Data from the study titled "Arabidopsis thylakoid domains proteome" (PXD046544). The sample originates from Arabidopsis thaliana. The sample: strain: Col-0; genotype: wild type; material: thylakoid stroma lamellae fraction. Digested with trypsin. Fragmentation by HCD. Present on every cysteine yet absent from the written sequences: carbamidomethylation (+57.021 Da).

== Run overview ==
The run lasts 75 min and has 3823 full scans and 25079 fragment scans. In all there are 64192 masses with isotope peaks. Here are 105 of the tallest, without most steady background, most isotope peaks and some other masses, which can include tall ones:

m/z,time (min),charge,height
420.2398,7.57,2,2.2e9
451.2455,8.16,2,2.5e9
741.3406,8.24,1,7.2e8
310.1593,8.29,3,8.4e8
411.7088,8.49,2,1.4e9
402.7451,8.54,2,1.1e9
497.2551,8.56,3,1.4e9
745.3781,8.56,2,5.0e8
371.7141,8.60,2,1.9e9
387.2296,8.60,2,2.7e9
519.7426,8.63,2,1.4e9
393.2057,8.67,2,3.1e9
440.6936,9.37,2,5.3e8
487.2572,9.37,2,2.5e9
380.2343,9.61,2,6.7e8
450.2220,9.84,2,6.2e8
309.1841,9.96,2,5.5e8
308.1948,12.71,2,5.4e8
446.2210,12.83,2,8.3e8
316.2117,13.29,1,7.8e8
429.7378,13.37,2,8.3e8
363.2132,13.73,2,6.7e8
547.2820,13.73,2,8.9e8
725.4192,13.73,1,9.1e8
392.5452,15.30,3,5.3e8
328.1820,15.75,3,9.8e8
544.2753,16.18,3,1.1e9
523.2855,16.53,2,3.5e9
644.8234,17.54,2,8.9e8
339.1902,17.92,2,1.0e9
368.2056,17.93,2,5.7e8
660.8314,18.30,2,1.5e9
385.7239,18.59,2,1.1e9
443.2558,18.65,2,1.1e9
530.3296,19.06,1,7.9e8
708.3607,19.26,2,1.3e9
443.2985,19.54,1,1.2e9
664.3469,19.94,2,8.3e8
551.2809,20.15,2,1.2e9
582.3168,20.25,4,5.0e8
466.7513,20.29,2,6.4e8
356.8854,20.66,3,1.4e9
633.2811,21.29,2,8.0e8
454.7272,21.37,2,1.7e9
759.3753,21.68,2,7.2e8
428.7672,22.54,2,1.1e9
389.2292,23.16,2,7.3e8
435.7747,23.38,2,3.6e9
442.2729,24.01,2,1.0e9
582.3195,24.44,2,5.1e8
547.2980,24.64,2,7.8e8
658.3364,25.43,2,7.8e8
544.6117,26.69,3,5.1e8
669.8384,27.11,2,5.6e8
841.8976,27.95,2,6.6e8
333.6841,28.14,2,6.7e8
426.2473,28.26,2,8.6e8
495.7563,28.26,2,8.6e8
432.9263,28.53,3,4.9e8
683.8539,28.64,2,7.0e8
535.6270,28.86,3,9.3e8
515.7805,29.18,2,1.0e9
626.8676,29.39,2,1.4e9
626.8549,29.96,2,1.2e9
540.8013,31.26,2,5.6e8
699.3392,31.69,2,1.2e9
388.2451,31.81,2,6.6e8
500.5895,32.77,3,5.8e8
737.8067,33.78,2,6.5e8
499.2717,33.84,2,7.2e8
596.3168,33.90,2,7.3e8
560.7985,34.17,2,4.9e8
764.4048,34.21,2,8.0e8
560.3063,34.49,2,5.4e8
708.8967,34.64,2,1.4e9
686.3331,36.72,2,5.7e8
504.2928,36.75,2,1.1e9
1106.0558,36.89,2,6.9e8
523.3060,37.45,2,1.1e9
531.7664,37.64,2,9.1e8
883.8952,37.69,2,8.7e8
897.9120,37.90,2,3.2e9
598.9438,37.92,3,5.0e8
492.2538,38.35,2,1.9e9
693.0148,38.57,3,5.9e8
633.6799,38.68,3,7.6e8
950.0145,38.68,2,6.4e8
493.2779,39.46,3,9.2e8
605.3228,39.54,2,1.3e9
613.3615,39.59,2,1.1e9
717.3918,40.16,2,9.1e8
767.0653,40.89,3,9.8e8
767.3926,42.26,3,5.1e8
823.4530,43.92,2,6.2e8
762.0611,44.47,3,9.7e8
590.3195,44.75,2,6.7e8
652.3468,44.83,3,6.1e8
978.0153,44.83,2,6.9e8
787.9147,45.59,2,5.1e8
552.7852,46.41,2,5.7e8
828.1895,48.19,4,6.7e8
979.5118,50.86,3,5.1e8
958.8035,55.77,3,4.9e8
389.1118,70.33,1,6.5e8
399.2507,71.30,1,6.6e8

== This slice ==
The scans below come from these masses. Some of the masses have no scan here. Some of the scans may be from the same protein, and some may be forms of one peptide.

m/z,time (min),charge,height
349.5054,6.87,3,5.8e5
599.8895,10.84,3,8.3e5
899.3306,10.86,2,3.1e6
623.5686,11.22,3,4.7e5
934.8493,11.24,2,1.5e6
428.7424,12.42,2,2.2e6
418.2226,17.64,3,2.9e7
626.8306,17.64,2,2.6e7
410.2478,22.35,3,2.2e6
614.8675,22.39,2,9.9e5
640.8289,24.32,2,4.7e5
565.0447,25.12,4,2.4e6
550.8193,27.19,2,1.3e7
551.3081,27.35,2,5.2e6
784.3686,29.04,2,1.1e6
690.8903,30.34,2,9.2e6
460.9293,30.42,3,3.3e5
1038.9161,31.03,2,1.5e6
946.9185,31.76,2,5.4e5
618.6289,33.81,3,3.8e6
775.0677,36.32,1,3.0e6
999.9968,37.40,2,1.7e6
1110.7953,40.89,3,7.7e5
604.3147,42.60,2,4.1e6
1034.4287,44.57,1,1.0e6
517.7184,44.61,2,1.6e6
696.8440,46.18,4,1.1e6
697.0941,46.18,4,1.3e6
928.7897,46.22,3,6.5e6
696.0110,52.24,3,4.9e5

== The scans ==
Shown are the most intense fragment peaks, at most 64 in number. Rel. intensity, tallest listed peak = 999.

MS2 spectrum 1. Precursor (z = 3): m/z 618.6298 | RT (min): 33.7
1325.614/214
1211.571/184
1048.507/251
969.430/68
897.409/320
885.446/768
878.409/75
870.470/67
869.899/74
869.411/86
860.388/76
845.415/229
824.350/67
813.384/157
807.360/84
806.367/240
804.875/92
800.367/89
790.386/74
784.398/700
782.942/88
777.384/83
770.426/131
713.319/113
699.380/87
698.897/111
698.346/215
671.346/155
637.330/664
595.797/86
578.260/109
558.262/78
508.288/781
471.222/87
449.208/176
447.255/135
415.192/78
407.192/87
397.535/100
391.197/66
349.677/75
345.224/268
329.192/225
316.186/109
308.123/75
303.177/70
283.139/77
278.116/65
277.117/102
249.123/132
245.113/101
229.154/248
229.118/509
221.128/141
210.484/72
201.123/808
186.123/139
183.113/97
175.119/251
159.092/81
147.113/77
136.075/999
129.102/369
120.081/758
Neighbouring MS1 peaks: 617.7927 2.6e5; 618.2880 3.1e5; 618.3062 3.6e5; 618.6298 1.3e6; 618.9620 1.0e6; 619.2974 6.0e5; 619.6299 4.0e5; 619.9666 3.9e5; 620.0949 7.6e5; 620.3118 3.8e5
Interpretation: VEDGKNYYTFEYGLR [secure, 99%]
Matched peaks:
175.119	y1+
345.224	y3+
508.288	y4+
637.330	y5+
784.398	y6+
885.446	y7+
1048.507	y8+
1211.571	y9+
1325.614	y10+
813.384	y13++
229.118	b2+
806.367	b7+
969.430	b8+
804.875	y13-NH3++
201.123	a2+
186.123	int(GK)
221.128	int(TF-CO)
249.123	int(TF)
277.117	int(FE)
278.116	int(NY)
415.192	int(DGKN)
120.081	imm. F
136.075	imm. Y

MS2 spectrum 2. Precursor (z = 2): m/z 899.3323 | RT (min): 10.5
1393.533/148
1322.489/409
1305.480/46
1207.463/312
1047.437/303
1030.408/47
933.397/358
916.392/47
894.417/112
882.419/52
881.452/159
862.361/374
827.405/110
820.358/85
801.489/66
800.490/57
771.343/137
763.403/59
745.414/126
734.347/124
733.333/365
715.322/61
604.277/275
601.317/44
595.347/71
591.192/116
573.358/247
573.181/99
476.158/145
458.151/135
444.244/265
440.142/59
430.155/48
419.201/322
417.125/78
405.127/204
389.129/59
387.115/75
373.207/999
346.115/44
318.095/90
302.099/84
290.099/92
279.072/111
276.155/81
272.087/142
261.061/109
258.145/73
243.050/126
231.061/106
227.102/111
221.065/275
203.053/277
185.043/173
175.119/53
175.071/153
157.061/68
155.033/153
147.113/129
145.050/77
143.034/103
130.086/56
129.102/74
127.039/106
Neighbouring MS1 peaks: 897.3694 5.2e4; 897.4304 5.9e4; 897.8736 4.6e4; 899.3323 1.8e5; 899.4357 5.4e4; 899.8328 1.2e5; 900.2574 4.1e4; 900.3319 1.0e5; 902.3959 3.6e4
Interpretation: SSDDADCNAEECAPEK [secure, 99%]
Matched peaks:
147.113	y1+
276.155	y2+
373.207	y3+
444.244	y4+
604.277	y5+
862.361	y7+
933.397	y8+
1047.437	y9+
1207.463	y10+
1322.489	y11+
1393.533	y12+
175.071	b2+
290.099	b3+
405.127	b4+
476.158	b5+
591.192	b6+
129.102	y1-H2O+
130.086	y1-NH3+
258.145	y2-H2O+
1030.408	y9-NH3+
1305.480	y11-NH3+
157.061	b2-H2O+
272.087	b3-H2O+
387.115	b4-H2O+
458.151	b5-H2O+
573.181	b6-H2O+
227.102	int(PE)
231.061	int(DD)
302.099	int(DDA)
318.095	int(SDD)
346.115	int(CNA)
389.129	int(SDDA)
417.125	int(DDAD)

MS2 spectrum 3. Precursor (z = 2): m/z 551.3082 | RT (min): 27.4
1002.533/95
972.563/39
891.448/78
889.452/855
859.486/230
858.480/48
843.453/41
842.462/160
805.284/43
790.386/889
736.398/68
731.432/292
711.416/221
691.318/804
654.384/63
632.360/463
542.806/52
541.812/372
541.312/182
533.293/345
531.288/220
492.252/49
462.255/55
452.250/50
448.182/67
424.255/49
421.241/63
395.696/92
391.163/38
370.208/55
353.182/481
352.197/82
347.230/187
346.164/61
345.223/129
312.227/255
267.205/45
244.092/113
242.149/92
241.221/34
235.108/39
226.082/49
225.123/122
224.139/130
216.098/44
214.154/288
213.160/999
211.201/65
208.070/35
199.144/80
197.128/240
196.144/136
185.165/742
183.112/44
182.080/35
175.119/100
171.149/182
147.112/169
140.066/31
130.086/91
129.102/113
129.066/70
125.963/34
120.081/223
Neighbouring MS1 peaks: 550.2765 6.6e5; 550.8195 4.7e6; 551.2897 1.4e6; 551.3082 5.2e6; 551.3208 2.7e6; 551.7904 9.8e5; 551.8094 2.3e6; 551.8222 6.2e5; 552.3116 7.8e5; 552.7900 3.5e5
Interpretation: VLVVCGEGLR [secure, 99%]
Matched peaks:
175.119	y1+
345.223	y3+
531.288	y5+
691.318	y6+
346.164	y6++
790.386	y7+
395.696	y7++
889.452	y8+
1002.533	y9+
213.160	b2+
312.227	b3+
185.165	a2+
171.149	int(VV-CO)
199.144	int(VV)
226.082	int(GEG-H2O)
244.092	int(GEG)
Probable second peptide in the scan: QLQVVADSLK, charge 2, m/z 550.82; its peaks: y1+ 147.112, b2+ 242.149, y3+ 347.230, b3+ 370.208, y4+ 462.255, y5+ 533.293, y6+ 632.360, y7+ 731.432, y8+ 859.486

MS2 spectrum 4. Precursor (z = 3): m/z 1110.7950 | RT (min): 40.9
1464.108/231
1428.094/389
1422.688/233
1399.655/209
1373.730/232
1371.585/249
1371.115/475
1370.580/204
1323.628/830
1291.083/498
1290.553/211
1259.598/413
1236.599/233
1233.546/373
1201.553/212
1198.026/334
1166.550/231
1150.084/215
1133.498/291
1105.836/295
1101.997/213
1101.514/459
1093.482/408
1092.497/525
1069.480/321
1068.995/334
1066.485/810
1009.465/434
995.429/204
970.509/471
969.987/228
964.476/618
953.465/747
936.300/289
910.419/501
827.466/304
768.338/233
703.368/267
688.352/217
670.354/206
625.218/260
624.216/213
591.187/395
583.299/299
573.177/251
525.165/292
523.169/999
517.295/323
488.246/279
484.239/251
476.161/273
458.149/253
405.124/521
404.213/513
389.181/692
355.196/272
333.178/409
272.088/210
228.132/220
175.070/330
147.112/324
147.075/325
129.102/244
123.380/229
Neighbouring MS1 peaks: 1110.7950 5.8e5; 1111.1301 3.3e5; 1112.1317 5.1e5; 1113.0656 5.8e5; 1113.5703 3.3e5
Relative to scan 2, this peptide measures about 1532.71 Da heavier. Recurring here: scan 2's b2+, b4+, b5+, b6+ and y1+.
Interpretation: SSDDADCNAEECAPEKEVGTVSM(ox)EWLAGEK [probable, 95%]
Matched peaks:
147.112	y1+
333.178	y3+
404.213	y4+
517.295	y5+
703.368	y6+
1066.485	y9+
1323.628	y12+
1422.688	y13+
953.465	y17++
1068.995	y19++
1198.026	y21++
1233.546	y22++
1370.580	y24++
1428.094	y25++
175.070	b2+
405.124	b4+
476.161	b5+
591.187	b6+
936.300	b9+
129.102	y1-H2O+
1201.553	y22-CH4SO++
272.088	b3-H2O+
458.149	b5-H2O+
573.177	b6-H2O+
147.075	a2+
355.196	int(PEK)
484.239	int(PEKE)

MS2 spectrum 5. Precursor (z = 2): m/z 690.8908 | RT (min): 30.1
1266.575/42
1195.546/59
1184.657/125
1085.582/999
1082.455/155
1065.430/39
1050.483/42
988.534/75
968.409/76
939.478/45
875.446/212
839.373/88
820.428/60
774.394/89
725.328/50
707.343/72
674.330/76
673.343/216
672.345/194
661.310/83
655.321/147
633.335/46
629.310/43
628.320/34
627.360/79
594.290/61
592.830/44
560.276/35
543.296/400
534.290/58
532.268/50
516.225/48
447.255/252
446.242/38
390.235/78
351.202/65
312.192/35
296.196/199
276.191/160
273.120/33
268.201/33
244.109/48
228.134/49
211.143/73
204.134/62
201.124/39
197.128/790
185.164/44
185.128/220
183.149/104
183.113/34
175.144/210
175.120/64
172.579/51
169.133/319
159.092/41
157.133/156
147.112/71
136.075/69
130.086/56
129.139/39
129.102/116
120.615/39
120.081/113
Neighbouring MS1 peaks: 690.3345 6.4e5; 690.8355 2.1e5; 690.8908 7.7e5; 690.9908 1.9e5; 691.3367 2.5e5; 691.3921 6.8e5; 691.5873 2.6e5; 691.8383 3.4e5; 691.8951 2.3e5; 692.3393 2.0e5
Interpretation: VPVPLTLEQQEK [secure, 99%]
Matched peaks:
147.112	y1+
532.268	y4+
661.310	y5+
774.394	y6+
875.446	y7+
988.534	y8+
1085.582	y9+
543.296	y9++
1184.657	y10+
592.830	y10++
197.128	b2+
296.196	b3+
129.102	y1-H2O+
130.086	y1-NH3+
534.290	y9-H2O++
169.133	a2+
268.201	a3+
183.149	int(PL-CO)
211.143	int(PL)
312.192	int(PLT)

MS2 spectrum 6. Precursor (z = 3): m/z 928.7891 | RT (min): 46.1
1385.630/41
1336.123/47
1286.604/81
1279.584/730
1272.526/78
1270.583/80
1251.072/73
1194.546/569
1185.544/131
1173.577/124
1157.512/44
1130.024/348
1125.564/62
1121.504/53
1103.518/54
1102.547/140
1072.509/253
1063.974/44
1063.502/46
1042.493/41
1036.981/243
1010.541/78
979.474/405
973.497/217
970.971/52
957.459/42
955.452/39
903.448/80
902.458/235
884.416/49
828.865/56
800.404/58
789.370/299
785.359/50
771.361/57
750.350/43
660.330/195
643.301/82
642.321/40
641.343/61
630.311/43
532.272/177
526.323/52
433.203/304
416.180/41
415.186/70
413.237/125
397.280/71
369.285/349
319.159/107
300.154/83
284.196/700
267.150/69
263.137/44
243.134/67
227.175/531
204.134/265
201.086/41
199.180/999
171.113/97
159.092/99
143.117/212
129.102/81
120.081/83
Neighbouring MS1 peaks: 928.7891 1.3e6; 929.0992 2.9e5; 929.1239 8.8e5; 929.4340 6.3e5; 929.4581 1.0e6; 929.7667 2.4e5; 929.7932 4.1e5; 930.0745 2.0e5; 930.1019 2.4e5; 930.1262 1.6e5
Interpretation: LLGIEDADTPSRDDLAEALEQVNDGK [secure, 99%]
Matched peaks:
204.134	y2+
319.159	y3+
433.203	y4+
532.272	y5+
660.330	y6+
789.370	y7+
902.458	y8+
973.497	y9+
1102.547	y10+
1173.577	y11+
979.474	y18++
1036.981	y19++
1072.509	y20++
1130.024	y21++
1194.546	y22++
1251.072	y23++
1279.584	y24++
1336.123	y25++
227.175	b2+
284.196	b3+
397.280	b4+
526.323	b5+
641.343	b6+
129.102	y1-H2O+
415.186	y4-H2O+
416.180	y4-NH3+
642.321	y6-H2O+
643.301	y6-NH3+
771.361	y7-H2O+
750.350	y14-NH3++
970.971	y18-NH3++
1063.502	y20-H2O++
1063.974	y20-NH3++
1121.504	y21-NH3++
1185.544	y22-H2O++
1270.583	y24-H2O++
199.180	a2+
369.285	a4+
143.117	int(LG-CO)
171.113	int(LG)
201.086	int(AE)
243.134	int(IE)
300.154	int(GIE)
413.237	int(LGIE)

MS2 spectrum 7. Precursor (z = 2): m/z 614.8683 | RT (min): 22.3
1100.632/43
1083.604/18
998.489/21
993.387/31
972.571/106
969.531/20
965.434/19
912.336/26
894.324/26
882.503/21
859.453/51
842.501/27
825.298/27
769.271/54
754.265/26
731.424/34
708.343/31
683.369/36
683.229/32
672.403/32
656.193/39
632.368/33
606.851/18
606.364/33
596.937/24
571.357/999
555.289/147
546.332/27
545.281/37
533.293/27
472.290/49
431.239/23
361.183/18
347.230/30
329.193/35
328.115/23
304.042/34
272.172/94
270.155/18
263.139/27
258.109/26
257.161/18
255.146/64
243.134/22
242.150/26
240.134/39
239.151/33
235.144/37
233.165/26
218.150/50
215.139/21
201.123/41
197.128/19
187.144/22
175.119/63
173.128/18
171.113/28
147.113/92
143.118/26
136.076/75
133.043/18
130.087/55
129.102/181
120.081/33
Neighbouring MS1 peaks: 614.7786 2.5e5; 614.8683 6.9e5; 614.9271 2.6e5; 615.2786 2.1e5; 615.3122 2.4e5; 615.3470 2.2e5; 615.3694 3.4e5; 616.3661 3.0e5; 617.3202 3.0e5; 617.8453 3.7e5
Interpretation: KQLQVVADSLK [secure, 99%]
Matched peaks:
147.113	y1+
347.230	y3+
533.293	y5+
632.368	y6+
731.424	y7+
972.571	y9+
1100.632	y10+
257.161	b2+
882.503	b8+
969.531	b9+
129.102	y1-H2O+
130.087	y1-NH3+
1083.604	y10-NH3+
239.151	b2-H2O+
240.134	b2-NH3+

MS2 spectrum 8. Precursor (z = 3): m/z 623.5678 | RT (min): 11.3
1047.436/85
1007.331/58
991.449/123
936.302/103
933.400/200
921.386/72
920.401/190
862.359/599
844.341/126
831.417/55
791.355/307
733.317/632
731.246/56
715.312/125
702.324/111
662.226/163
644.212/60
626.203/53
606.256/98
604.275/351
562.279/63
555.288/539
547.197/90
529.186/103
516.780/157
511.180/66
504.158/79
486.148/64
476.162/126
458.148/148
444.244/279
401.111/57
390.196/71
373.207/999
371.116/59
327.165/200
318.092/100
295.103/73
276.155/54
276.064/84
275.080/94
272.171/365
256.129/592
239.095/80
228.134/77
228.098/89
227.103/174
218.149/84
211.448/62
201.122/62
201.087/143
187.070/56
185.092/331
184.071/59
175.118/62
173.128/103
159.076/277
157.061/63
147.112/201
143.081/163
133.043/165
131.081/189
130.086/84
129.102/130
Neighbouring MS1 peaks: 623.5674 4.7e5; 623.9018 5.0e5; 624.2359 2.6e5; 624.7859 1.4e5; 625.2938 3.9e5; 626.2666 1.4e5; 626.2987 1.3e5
Compared with scan 2, the neutral mass is about 71.03 Da heavier. Recurring here: that scan's y1+, y2+, y3+, y4+, y5+, y7+, y8+ and y9+. Moved by the same mass: scan 2's b4+ to 476.162 (b5+ here), b5+ to 547.197 (b6+ here), b6+ to 662.226 (b7+ here).
Interpretation: ASSDDADCNAEECAPEK [secure, 99%]
Matched peaks:
147.112	y1+
276.155	y2+
373.207	y3+
444.244	y4+
604.275	y5+
733.317	y6+
862.359	y7+
933.400	y8+
1047.436	y9+
159.076	b2+
476.162	b5+
547.197	b6+
662.226	b7+
936.302	b9+
1007.331	b10+
129.102	y1-H2O+
130.086	y1-NH3+
715.312	y6-H2O+
844.341	y7-H2O+
228.098	b3-H2O+
458.148	b5-H2O+
529.186	b6-H2O+
644.212	b7-H2O+
131.081	a2+
187.070	int(DA)
201.087	int(AE)
227.103	int(PE)
275.080	int(CN)
276.064	int(DC)
318.092	int(SDD)
133.043	imm. C(cam)

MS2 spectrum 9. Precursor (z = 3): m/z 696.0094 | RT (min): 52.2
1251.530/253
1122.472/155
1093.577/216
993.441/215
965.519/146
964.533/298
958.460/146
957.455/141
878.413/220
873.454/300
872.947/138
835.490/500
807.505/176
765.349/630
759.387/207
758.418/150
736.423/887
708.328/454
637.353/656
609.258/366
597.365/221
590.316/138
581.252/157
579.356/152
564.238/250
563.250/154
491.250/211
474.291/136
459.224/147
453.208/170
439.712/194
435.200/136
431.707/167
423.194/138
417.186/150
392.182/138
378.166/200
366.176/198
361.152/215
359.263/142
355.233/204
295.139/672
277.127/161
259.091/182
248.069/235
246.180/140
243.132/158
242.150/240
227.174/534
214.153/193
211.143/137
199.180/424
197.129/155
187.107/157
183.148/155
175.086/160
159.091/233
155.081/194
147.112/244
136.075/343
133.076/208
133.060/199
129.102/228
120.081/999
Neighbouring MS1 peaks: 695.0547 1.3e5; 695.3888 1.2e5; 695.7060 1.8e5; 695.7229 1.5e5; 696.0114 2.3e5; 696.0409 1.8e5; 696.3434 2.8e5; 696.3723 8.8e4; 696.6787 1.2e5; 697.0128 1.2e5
Interpretation: NDIHEVGPMEEVVYDLVK [secure, 99%]
Matched peaks:
147.112	y1+
246.180	y2+
359.263	y3+
474.291	y4+
637.353	y5+
736.423	y6+
835.490	y7+
964.533	y8+
1093.577	y9+
609.258	b5+
708.328	b6+
765.349	b7+
431.707	b8++
993.441	b9+
1122.472	b10+
1251.530	b11+
129.102	y1-H2O+
423.194	b8-NH3++
366.176	int(DIH)
378.166	int(VYD)
392.182	int(YDL)
491.250	int(EVVY)
136.075	imm. Y

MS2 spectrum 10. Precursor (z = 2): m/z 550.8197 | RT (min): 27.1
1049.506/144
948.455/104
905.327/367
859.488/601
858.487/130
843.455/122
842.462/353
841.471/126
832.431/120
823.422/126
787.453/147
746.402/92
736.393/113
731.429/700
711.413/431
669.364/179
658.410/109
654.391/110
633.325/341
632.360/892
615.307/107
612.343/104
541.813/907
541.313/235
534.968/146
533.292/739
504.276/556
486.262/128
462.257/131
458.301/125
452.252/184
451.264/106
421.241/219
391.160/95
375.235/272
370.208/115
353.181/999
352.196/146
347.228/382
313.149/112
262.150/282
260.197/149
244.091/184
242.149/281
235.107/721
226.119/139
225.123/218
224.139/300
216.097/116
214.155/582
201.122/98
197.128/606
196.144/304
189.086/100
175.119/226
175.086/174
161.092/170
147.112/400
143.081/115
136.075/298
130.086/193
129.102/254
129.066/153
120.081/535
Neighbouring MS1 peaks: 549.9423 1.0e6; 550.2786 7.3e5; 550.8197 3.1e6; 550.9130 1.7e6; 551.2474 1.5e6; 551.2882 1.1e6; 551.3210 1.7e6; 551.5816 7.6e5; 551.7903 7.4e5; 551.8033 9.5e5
Relative to scan 7, this peptide measures about 128.10 Da lighter. Recurring here: scan 7's y1+, y3+, y5+, y6+ and y7+.
Interpretation: QLQVVADSLK [secure, 99%]
Matched peaks:
147.112	y1+
260.197	y2+
347.228	y3+
462.257	y4+
533.292	y5+
632.360	y6+
731.429	y7+
859.488	y8+
242.149	b2+
370.208	b3+
129.102	y1-H2O+
130.086	y1-NH3+
841.471	y8-H2O+
842.462	y8-NH3+
421.241	y8-H2O++
224.139	b2-H2O+
225.123	b2-NH3+
352.196	b3-H2O+
353.181	b3-NH3+
451.264	b4-H2O+
452.252	b4-NH3+
736.393	b7-H2O+
823.422	b8-H2O+
214.155	a2+
541.813	parent-H2O++
201.122	int(SL)

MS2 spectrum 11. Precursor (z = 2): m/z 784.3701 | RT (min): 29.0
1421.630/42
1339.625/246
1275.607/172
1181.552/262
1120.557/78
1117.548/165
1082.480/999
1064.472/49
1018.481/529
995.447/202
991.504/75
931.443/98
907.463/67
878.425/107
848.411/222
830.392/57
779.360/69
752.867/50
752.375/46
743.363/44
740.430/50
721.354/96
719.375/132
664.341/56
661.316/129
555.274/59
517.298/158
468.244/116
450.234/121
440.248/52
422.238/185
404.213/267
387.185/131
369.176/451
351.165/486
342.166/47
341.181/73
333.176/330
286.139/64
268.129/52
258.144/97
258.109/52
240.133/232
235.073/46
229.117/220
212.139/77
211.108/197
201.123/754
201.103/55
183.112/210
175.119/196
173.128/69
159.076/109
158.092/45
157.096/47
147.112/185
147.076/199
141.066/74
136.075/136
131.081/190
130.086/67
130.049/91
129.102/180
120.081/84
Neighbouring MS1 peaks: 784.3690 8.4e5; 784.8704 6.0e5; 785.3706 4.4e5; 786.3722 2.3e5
Against scan 4, this peptide measures about 1762.64 Da lighter. Recurring here: scan 4's y1+, y3+, y4+ and y5+.
Interpretation: EVGTVSM(ox)EW(ox)LAGEK [probable, 90%]
Matched peaks:
147.112	y1+
333.176	y3+
404.213	y4+
517.298	y5+
719.375	y6+
848.411	y7+
995.447	y8+
1082.480	y9+
1181.552	y10+
1339.625	y12+
229.117	b2+
286.139	b3+
387.185	b4+
1421.630	b13+
129.102	y1-H2O+
130.086	y1-NH3+
830.392	y7-H2O+
1018.481	y9-CH4SO+
1064.472	y9-H2O+
1117.548	y10-CH4SO+
661.316	y12-H2O++
211.108	b2-H2O+
268.129	b3-H2O+
369.176	b4-H2O+
468.244	b5-H2O+
555.274	b6-H2O+
201.123	a2+
258.144	a3+
131.081	int(GT-CO)
141.066	int(GT-H2O)
157.096	int(VG)
159.076	int(GT)
235.073	int(SM(ox))
258.109	int(AGE)

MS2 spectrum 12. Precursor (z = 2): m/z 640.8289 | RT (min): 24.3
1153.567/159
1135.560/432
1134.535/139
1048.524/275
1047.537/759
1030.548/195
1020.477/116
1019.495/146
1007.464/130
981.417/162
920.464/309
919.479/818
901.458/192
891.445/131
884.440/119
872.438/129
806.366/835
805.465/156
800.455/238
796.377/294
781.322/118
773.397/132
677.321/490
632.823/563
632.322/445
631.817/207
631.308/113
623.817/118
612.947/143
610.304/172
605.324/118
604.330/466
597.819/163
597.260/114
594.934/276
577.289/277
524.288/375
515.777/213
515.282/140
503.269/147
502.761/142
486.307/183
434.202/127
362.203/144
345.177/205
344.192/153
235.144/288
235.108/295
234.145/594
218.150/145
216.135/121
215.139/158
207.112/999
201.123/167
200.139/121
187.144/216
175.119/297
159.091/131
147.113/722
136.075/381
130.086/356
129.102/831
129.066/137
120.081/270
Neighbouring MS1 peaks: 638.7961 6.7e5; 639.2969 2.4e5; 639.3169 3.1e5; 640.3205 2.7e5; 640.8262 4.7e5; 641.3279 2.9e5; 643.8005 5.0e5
Interpretation: (fo)-RLTYDEIQSK [uncertain, 55%]; or RLT(fo)YDEIQSK [outside chance, 25%]; or none of these [outside chance, 20%]
Too few site-determining ions to place the modification firmly.
Matched peaks (first sequence):
147.113	y1+
234.145	y2+
362.203	y3+
604.330	y5+
677.321	b5+
806.366	b6+
1134.535	b9+
129.102	y1-H2O+
130.086	y1-NH3+
216.135	y2-H2O+
344.192	y3-H2O+
345.177	y3-NH3+
631.817	parent-H2O++
136.075	imm. Y

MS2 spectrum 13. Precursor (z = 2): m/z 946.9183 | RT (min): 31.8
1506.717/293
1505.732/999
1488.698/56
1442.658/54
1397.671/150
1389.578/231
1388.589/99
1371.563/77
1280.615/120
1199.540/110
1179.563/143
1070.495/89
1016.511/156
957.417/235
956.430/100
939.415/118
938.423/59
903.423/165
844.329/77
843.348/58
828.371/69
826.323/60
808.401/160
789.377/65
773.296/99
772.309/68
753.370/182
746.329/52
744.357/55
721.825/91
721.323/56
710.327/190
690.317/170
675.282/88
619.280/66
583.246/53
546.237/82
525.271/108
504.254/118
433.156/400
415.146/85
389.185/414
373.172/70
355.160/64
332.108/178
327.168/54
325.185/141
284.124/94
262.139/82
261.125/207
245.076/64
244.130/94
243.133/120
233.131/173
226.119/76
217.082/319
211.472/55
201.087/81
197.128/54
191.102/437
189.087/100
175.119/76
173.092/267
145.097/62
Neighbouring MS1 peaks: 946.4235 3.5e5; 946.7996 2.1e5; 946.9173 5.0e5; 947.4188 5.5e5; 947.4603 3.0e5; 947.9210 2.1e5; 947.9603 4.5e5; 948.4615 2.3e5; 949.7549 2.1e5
Interpretation: SEDTPN(deam)GAALSTDEIEATA [favoured, 80%]; or none of these [outside chance, 20%]
Matched peaks:
191.102	y2+
262.139	y3+
217.082	b2+
332.108	b3+
433.156	b4+
773.296	b8+
844.329	b9+
957.417	b10+
1389.578	b14+
173.092	y2-H2O+
244.130	y3-H2O+
373.172	y4-H2O+
1442.658	y15-H2O+
415.146	b4-H2O+
826.323	b9-H2O+
939.415	b10-H2O+
1371.563	b14-H2O+
189.087	a2+

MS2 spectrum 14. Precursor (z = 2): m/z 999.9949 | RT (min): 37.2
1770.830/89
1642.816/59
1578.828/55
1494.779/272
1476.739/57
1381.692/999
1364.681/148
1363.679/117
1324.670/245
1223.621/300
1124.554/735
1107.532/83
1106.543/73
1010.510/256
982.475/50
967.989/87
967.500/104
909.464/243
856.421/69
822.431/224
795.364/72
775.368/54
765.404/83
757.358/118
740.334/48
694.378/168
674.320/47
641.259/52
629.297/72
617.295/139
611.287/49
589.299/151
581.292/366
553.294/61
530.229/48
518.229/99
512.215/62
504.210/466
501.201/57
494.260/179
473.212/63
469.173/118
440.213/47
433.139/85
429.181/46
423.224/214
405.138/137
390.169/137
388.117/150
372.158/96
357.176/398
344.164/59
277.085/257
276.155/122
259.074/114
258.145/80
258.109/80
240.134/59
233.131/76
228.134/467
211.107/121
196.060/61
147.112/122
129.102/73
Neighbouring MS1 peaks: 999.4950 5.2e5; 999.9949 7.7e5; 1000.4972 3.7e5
Interpretation: no peptide assigned

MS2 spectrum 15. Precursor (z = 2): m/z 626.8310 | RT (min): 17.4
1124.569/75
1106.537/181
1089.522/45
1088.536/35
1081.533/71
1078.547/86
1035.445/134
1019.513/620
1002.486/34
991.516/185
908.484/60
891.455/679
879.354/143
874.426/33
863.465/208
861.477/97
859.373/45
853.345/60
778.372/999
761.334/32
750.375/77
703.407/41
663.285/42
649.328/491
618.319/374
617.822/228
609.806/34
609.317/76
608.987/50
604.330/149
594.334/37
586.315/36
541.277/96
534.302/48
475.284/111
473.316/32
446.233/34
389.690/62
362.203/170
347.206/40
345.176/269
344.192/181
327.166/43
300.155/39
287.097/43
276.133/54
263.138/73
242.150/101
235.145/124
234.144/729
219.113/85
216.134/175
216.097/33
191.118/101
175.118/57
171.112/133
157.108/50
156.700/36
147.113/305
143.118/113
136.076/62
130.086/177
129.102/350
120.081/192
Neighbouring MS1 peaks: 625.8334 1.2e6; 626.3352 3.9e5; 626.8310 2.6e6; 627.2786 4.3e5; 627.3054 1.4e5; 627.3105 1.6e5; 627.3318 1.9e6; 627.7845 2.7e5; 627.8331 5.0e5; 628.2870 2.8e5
Interpretation: RLTYDEIQSK [secure, 99%]
Matched peaks:
147.113	y1+
234.144	y2+
362.203	y3+
475.284	y4+
604.330	y5+
534.302	b4+
649.328	b5+
778.372	b6+
389.690	b6++
891.455	b7+
446.233	b7++
1019.513	b8+
1106.537	b9+
129.102	y1-H2O+
130.086	y1-NH3+
216.134	y2-H2O+
344.192	y3-H2O+
345.176	y3-NH3+
586.315	y5-H2O+
1078.547	y9-H2O+
874.426	b7-NH3+
1002.486	b8-NH3+
1088.536	b9-H2O+
1089.522	b9-NH3+
750.375	a6+
863.465	a7+
991.516	a8+
617.822	parent-H2O++
618.319	parent-NH3++
216.097	int(QS)
136.076	imm. Y
Probable second peptide in the scan: AVAM(ox)SATEGLKR, charge 2, m/z 625.33; its peaks: b2+ 171.112, y1+ 175.118, b3+ 242.150, y4+ 473.316, y6+ 703.407, y8+ 861.477

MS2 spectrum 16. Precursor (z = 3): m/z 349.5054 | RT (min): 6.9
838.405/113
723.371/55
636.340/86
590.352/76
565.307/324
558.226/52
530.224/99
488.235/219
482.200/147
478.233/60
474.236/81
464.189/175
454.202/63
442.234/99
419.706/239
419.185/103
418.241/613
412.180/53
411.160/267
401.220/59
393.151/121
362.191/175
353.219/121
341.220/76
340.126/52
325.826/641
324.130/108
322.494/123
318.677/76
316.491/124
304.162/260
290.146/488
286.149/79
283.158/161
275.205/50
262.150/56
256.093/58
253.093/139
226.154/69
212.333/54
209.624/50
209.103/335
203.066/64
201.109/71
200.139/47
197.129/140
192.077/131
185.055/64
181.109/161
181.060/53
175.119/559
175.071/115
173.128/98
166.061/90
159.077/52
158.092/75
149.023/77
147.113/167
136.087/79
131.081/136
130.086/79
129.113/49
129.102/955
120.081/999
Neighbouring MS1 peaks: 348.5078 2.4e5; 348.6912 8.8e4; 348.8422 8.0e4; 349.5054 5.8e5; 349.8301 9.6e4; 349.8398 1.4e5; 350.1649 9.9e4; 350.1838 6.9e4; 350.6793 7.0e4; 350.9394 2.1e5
Interpretation: AHDSAFKDR [secure, 99%]
Matched peaks:
175.119	y1+
290.146	y2+
418.241	y3+
209.624	y3++
565.307	y4+
283.158	y4++
636.340	y5+
318.677	y5++
723.371	y6+
362.191	y6++
838.405	y7+
419.706	y7++
488.235	y8++
325.826	y8+++
209.103	b2+
324.130	b3+
411.160	b4+
482.200	b5+
158.092	y1-NH3+
201.109	y3-NH3++
393.151	b4-H2O+
464.189	b5-H2O+
181.109	a2+
454.202	a5+
131.081	int(SA-CO)
159.077	int(SA)
175.071	int(DS-CO)
185.055	int(DS-H2O)
203.066	int(DS)
253.093	int(HD)
340.126	int(HDS)
120.081	imm. F
129.113	imm. R

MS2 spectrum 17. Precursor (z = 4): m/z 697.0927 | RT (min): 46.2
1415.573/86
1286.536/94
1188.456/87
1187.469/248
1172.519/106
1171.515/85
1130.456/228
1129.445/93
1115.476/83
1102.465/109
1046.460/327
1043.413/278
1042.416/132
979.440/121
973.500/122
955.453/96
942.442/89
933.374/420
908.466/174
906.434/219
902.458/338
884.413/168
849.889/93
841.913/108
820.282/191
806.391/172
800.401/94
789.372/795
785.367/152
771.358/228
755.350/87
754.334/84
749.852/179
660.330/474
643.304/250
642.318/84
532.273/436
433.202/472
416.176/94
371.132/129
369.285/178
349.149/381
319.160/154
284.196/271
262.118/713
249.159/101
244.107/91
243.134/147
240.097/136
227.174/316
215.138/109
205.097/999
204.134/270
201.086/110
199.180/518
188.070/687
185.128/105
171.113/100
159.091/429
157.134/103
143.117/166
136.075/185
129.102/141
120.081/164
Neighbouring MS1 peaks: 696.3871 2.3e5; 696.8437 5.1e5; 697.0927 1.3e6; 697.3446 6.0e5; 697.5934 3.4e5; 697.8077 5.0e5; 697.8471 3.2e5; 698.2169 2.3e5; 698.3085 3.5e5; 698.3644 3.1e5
Interpretation: LLGIEDADTPSRDDLAEALEQVNDGK picked at isotope +1 [secure, 99%]
Matched peaks:
204.134	y2+
319.160	y3+
433.202	y4+
532.273	y5+
660.330	y6+
789.372	y7+
902.458	y8+
973.500	y9+
227.174	b2+
284.196	b3+
749.852	b14++
806.391	b15++
841.913	b16++
906.434	b17++
129.102	y1-H2O+
416.176	y4-NH3+
642.318	y6-H2O+
643.304	y6-NH3+
771.358	y7-H2O+
199.180	a2+

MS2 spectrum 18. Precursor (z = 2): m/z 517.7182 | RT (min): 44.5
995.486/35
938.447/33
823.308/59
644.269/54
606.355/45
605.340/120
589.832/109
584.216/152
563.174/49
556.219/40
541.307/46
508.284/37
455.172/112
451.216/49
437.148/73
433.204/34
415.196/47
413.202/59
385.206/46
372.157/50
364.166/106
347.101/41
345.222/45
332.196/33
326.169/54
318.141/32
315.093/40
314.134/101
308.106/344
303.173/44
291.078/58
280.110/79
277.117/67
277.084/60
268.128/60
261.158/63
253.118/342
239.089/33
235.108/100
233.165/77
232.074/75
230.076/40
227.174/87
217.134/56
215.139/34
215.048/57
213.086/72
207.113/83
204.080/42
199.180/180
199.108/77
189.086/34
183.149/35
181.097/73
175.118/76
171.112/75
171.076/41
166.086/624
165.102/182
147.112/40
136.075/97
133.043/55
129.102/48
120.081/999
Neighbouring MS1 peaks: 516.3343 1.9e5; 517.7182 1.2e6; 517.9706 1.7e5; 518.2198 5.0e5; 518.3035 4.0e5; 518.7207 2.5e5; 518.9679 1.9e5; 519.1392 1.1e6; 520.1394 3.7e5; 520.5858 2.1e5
Interpretation: FCFEPTSF [secure, 98%]
Matched peaks:
166.086	y1+
253.118	y2+
451.216	y4+
308.106	b2+
455.172	b3+
584.216	b4+
235.108	y2-H2O+
433.204	y4-H2O+
280.110	a2+
556.219	a4+
171.076	int(TS-H2O)
171.112	int(PT-CO)
181.097	int(PT-H2O)
189.086	int(TS)
199.108	int(PT)
277.117	int(FE)
437.148	int(CFE)
120.081	imm. F
133.043	imm. C(cam)

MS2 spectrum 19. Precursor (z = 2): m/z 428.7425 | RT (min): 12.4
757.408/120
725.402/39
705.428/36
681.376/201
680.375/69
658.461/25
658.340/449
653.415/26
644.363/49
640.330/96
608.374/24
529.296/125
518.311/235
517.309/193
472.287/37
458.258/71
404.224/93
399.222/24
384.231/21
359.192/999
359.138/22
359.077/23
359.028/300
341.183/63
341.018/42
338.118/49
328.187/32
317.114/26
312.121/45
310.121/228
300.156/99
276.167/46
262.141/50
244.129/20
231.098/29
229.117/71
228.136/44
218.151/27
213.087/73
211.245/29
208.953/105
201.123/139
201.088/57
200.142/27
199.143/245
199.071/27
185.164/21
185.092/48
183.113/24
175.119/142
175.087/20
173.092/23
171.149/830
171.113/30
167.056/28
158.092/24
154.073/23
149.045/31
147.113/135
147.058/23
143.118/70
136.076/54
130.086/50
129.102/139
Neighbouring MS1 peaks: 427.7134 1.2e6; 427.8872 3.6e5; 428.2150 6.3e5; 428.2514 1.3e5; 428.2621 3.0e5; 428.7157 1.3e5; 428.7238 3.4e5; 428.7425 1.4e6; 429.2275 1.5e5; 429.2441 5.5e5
Interpretation: VVEAVPDK [secure, 99%]
Matched peaks:
147.113	y1+
262.141	y2+
359.192	y3+
458.258	y4+
529.296	y5+
658.340	y6+
757.408	y7+
199.143	b2+
328.187	b3+
399.222	b4+
129.102	y1-H2O+
130.086	y1-NH3+
244.129	y2-H2O+
341.183	y3-H2O+
640.330	y6-H2O+
171.149	a2+
143.118	int(AV-CO)
171.113	int(AV)
173.092	int(EA-CO)
185.092	int(PD-CO)
201.088	int(EA)
201.123	int(VE-CO)
213.087	int(PD)
229.117	int(VE)
300.156	int(VEA)

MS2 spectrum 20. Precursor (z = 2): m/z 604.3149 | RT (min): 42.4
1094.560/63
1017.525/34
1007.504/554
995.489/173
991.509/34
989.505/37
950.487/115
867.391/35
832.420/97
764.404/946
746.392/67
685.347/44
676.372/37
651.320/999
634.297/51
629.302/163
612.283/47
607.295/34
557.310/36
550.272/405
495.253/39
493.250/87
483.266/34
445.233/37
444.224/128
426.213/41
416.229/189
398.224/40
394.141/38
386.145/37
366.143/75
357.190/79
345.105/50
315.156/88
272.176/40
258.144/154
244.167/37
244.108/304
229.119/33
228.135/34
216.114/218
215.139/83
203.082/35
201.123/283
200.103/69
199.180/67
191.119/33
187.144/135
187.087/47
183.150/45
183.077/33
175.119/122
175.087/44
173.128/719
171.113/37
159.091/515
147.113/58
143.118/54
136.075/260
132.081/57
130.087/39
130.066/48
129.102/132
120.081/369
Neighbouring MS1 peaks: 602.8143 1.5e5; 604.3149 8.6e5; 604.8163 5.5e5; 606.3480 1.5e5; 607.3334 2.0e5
Interpretation: SLGWLTGGFNR [secure, 99%]
Matched peaks:
175.119	y1+
493.250	y4+
550.272	y5+
651.320	y6+
764.404	y7+
950.487	y8+
1007.504	y9+
201.123	b2+
258.144	b3+
444.224	b4+
557.310	b5+
634.297	y6-NH3+
746.392	y7-H2O+
495.253	y9-H2O++
426.213	b4-H2O+
173.128	a2+
416.229	a4+
143.118	int(LG-CO)
171.113	int(LG)
187.144	int(LT-CO)
215.139	int(LT)
216.114	int(GW-CO)
244.108	int(GW)
357.190	int(LGW)
120.081	imm. F
159.091	imm. W

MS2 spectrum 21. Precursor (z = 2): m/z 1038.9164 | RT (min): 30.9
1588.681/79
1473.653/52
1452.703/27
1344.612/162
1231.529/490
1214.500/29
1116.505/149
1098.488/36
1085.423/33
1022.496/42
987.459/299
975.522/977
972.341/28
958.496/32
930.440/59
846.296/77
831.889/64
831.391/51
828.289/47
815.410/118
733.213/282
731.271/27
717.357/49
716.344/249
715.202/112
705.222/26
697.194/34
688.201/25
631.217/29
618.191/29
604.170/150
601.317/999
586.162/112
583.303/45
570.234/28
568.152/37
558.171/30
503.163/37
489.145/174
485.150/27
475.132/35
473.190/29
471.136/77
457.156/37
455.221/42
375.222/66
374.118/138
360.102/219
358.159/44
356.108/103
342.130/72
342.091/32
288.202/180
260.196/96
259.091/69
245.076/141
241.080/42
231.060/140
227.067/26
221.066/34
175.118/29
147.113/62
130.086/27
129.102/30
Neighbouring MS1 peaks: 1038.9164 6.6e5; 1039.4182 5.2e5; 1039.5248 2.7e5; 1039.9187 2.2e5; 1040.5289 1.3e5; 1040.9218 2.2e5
Interpretation: DDEEDEIDEGDVDPEDLK [secure, 99%]
Matched peaks:
147.113	y1+
260.196	y2+
375.222	y3+
601.317	y5+
716.344	y6+
815.410	y7+
930.440	y8+
987.459	y9+
1116.505	y10+
1231.529	y11+
1344.612	y12+
1473.653	y13+
1588.681	y14+
231.060	b2+
360.102	b3+
489.145	b4+
604.170	b5+
733.213	b6+
846.296	b7+
129.102	y1-H2O+
130.086	y1-NH3+
583.303	y5-H2O+
1098.488	y10-H2O+
1214.500	y11-NH3+
342.091	b3-H2O+
471.136	b4-H2O+
586.162	b5-H2O+
715.202	b6-H2O+
828.289	b7-H2O+
705.222	a6+
227.067	int(DE-H2O)
241.080	int(EE-H2O)
245.076	int(DE)
259.091	int(EE)
342.130	int(DPE)
356.108	int(DEE-H2O)
358.159	int(DEI)
374.118	int(DEE)
457.156	int(DPED)
503.163	int(EEDE)

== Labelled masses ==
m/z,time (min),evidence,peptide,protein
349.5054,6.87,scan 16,AHDSAFKDR,PNSL1
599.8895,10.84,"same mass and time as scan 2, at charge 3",SSDDADCNAEECAPEK,MPH1
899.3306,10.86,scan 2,SSDDADCNAEECAPEK,MPH1
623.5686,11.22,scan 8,ASSDDADCNAEECAPEK,MPH1
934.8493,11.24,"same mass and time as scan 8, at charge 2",ASSDDADCNAEECAPEK,MPH1
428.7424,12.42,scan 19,VVEAVPDK,STR10
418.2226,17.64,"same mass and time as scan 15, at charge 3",RLTYDEIQSK,PSBO1 (or a close relative)
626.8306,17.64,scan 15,RLTYDEIQSK,PSBO1 (or a close relative)
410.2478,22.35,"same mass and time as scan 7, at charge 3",KQLQVVADSLK,PNSL1
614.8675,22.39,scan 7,KQLQVVADSLK,PNSL1
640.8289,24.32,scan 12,(fo)-RLTYDEIQSK (uncertain),"PSBO1 (or a close relative), if the peptide is right"
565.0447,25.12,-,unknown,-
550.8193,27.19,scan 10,QLQVVADSLK,PNSL1
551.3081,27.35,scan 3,VLVVCGEGLR,STR10
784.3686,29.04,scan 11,EVGTVSM(ox)EW(ox)LAGEK,MPH1
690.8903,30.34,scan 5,VPVPLTLEQQEK,Y3IP1
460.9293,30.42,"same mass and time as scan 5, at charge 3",VPVPLTLEQQEK,Y3IP1
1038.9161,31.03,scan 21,DDEEDEIDEGDVDPEDLK,Y3IP1
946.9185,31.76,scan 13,SEDTPN(deam)GAALSTDEIEATA (uncertain),"hypothetical protein (A0A7G2DYR0), if the peptide is right"
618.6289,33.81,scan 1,VEDGKNYYTFEYGLR,PNSL1
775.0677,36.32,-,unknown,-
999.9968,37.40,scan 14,unknown,-
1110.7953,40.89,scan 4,SSDDADCNAEECAPEKEVGTVSM(ox)EWLAGEK,MPH1
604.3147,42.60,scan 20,SLGWLTGGFNR,STR10
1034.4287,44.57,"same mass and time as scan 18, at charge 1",FCFEPTSF,PSBO1 (or a close relative)
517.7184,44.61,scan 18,FCFEPTSF,PSBO1 (or a close relative)
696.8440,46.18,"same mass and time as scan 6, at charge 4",LLGIEDADTPSRDDLAEALEQVNDGK,Y3IP1
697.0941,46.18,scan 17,LLGIEDADTPSRDDLAEALEQVNDGK picked at isotope +1,Y3IP1
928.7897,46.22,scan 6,LLGIEDADTPSRDDLAEALEQVNDGK,Y3IP1
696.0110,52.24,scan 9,NDIHEVGPMEEVVYDLVK,PNSL1

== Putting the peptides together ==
- Scans 1, 7, 9, 10 and 16: 5 peptides of Photosynthetic NDH subunit of lumenal location 1, chloroplastic (PNSL1, O80634). These scans cover residues 113-121, 138-155, 174-188 and 224-234 of its 238 residues.
- Scans 2, 4, 8 and 11: 4 peptides of Protein MAINTENANCE OF PSII UNDER HIGH LIGHT 1 (MPH1, Q9FL44). These scans cover residues 39-69 of its 235 residues.
- Scans 3, 19 and 20: 3 peptides of Rhodanese-like domain-containing protein 10 (STR10, Q9SR92). These scans cover residues 127-134, 138-147 and 162-172 of its 214 residues.
- Scans 5, 6, 17 and 21: 3 peptides of Ycf3-interacting protein 1, chloroplastic (Y3IP1, Q9LU01). These scans cover residues 74-85, 91-108 and 148-173 of its 280 residues.
- Scans 15 and 18: 2 peptides of Oxygen-evolving enhancer protein 1-1, chloroplastic (PSBO1, P23321). These scans cover residues 91-100 and 136-143 of its 332 residues. Each could also come from a close relative. Scan 12 may belong here too.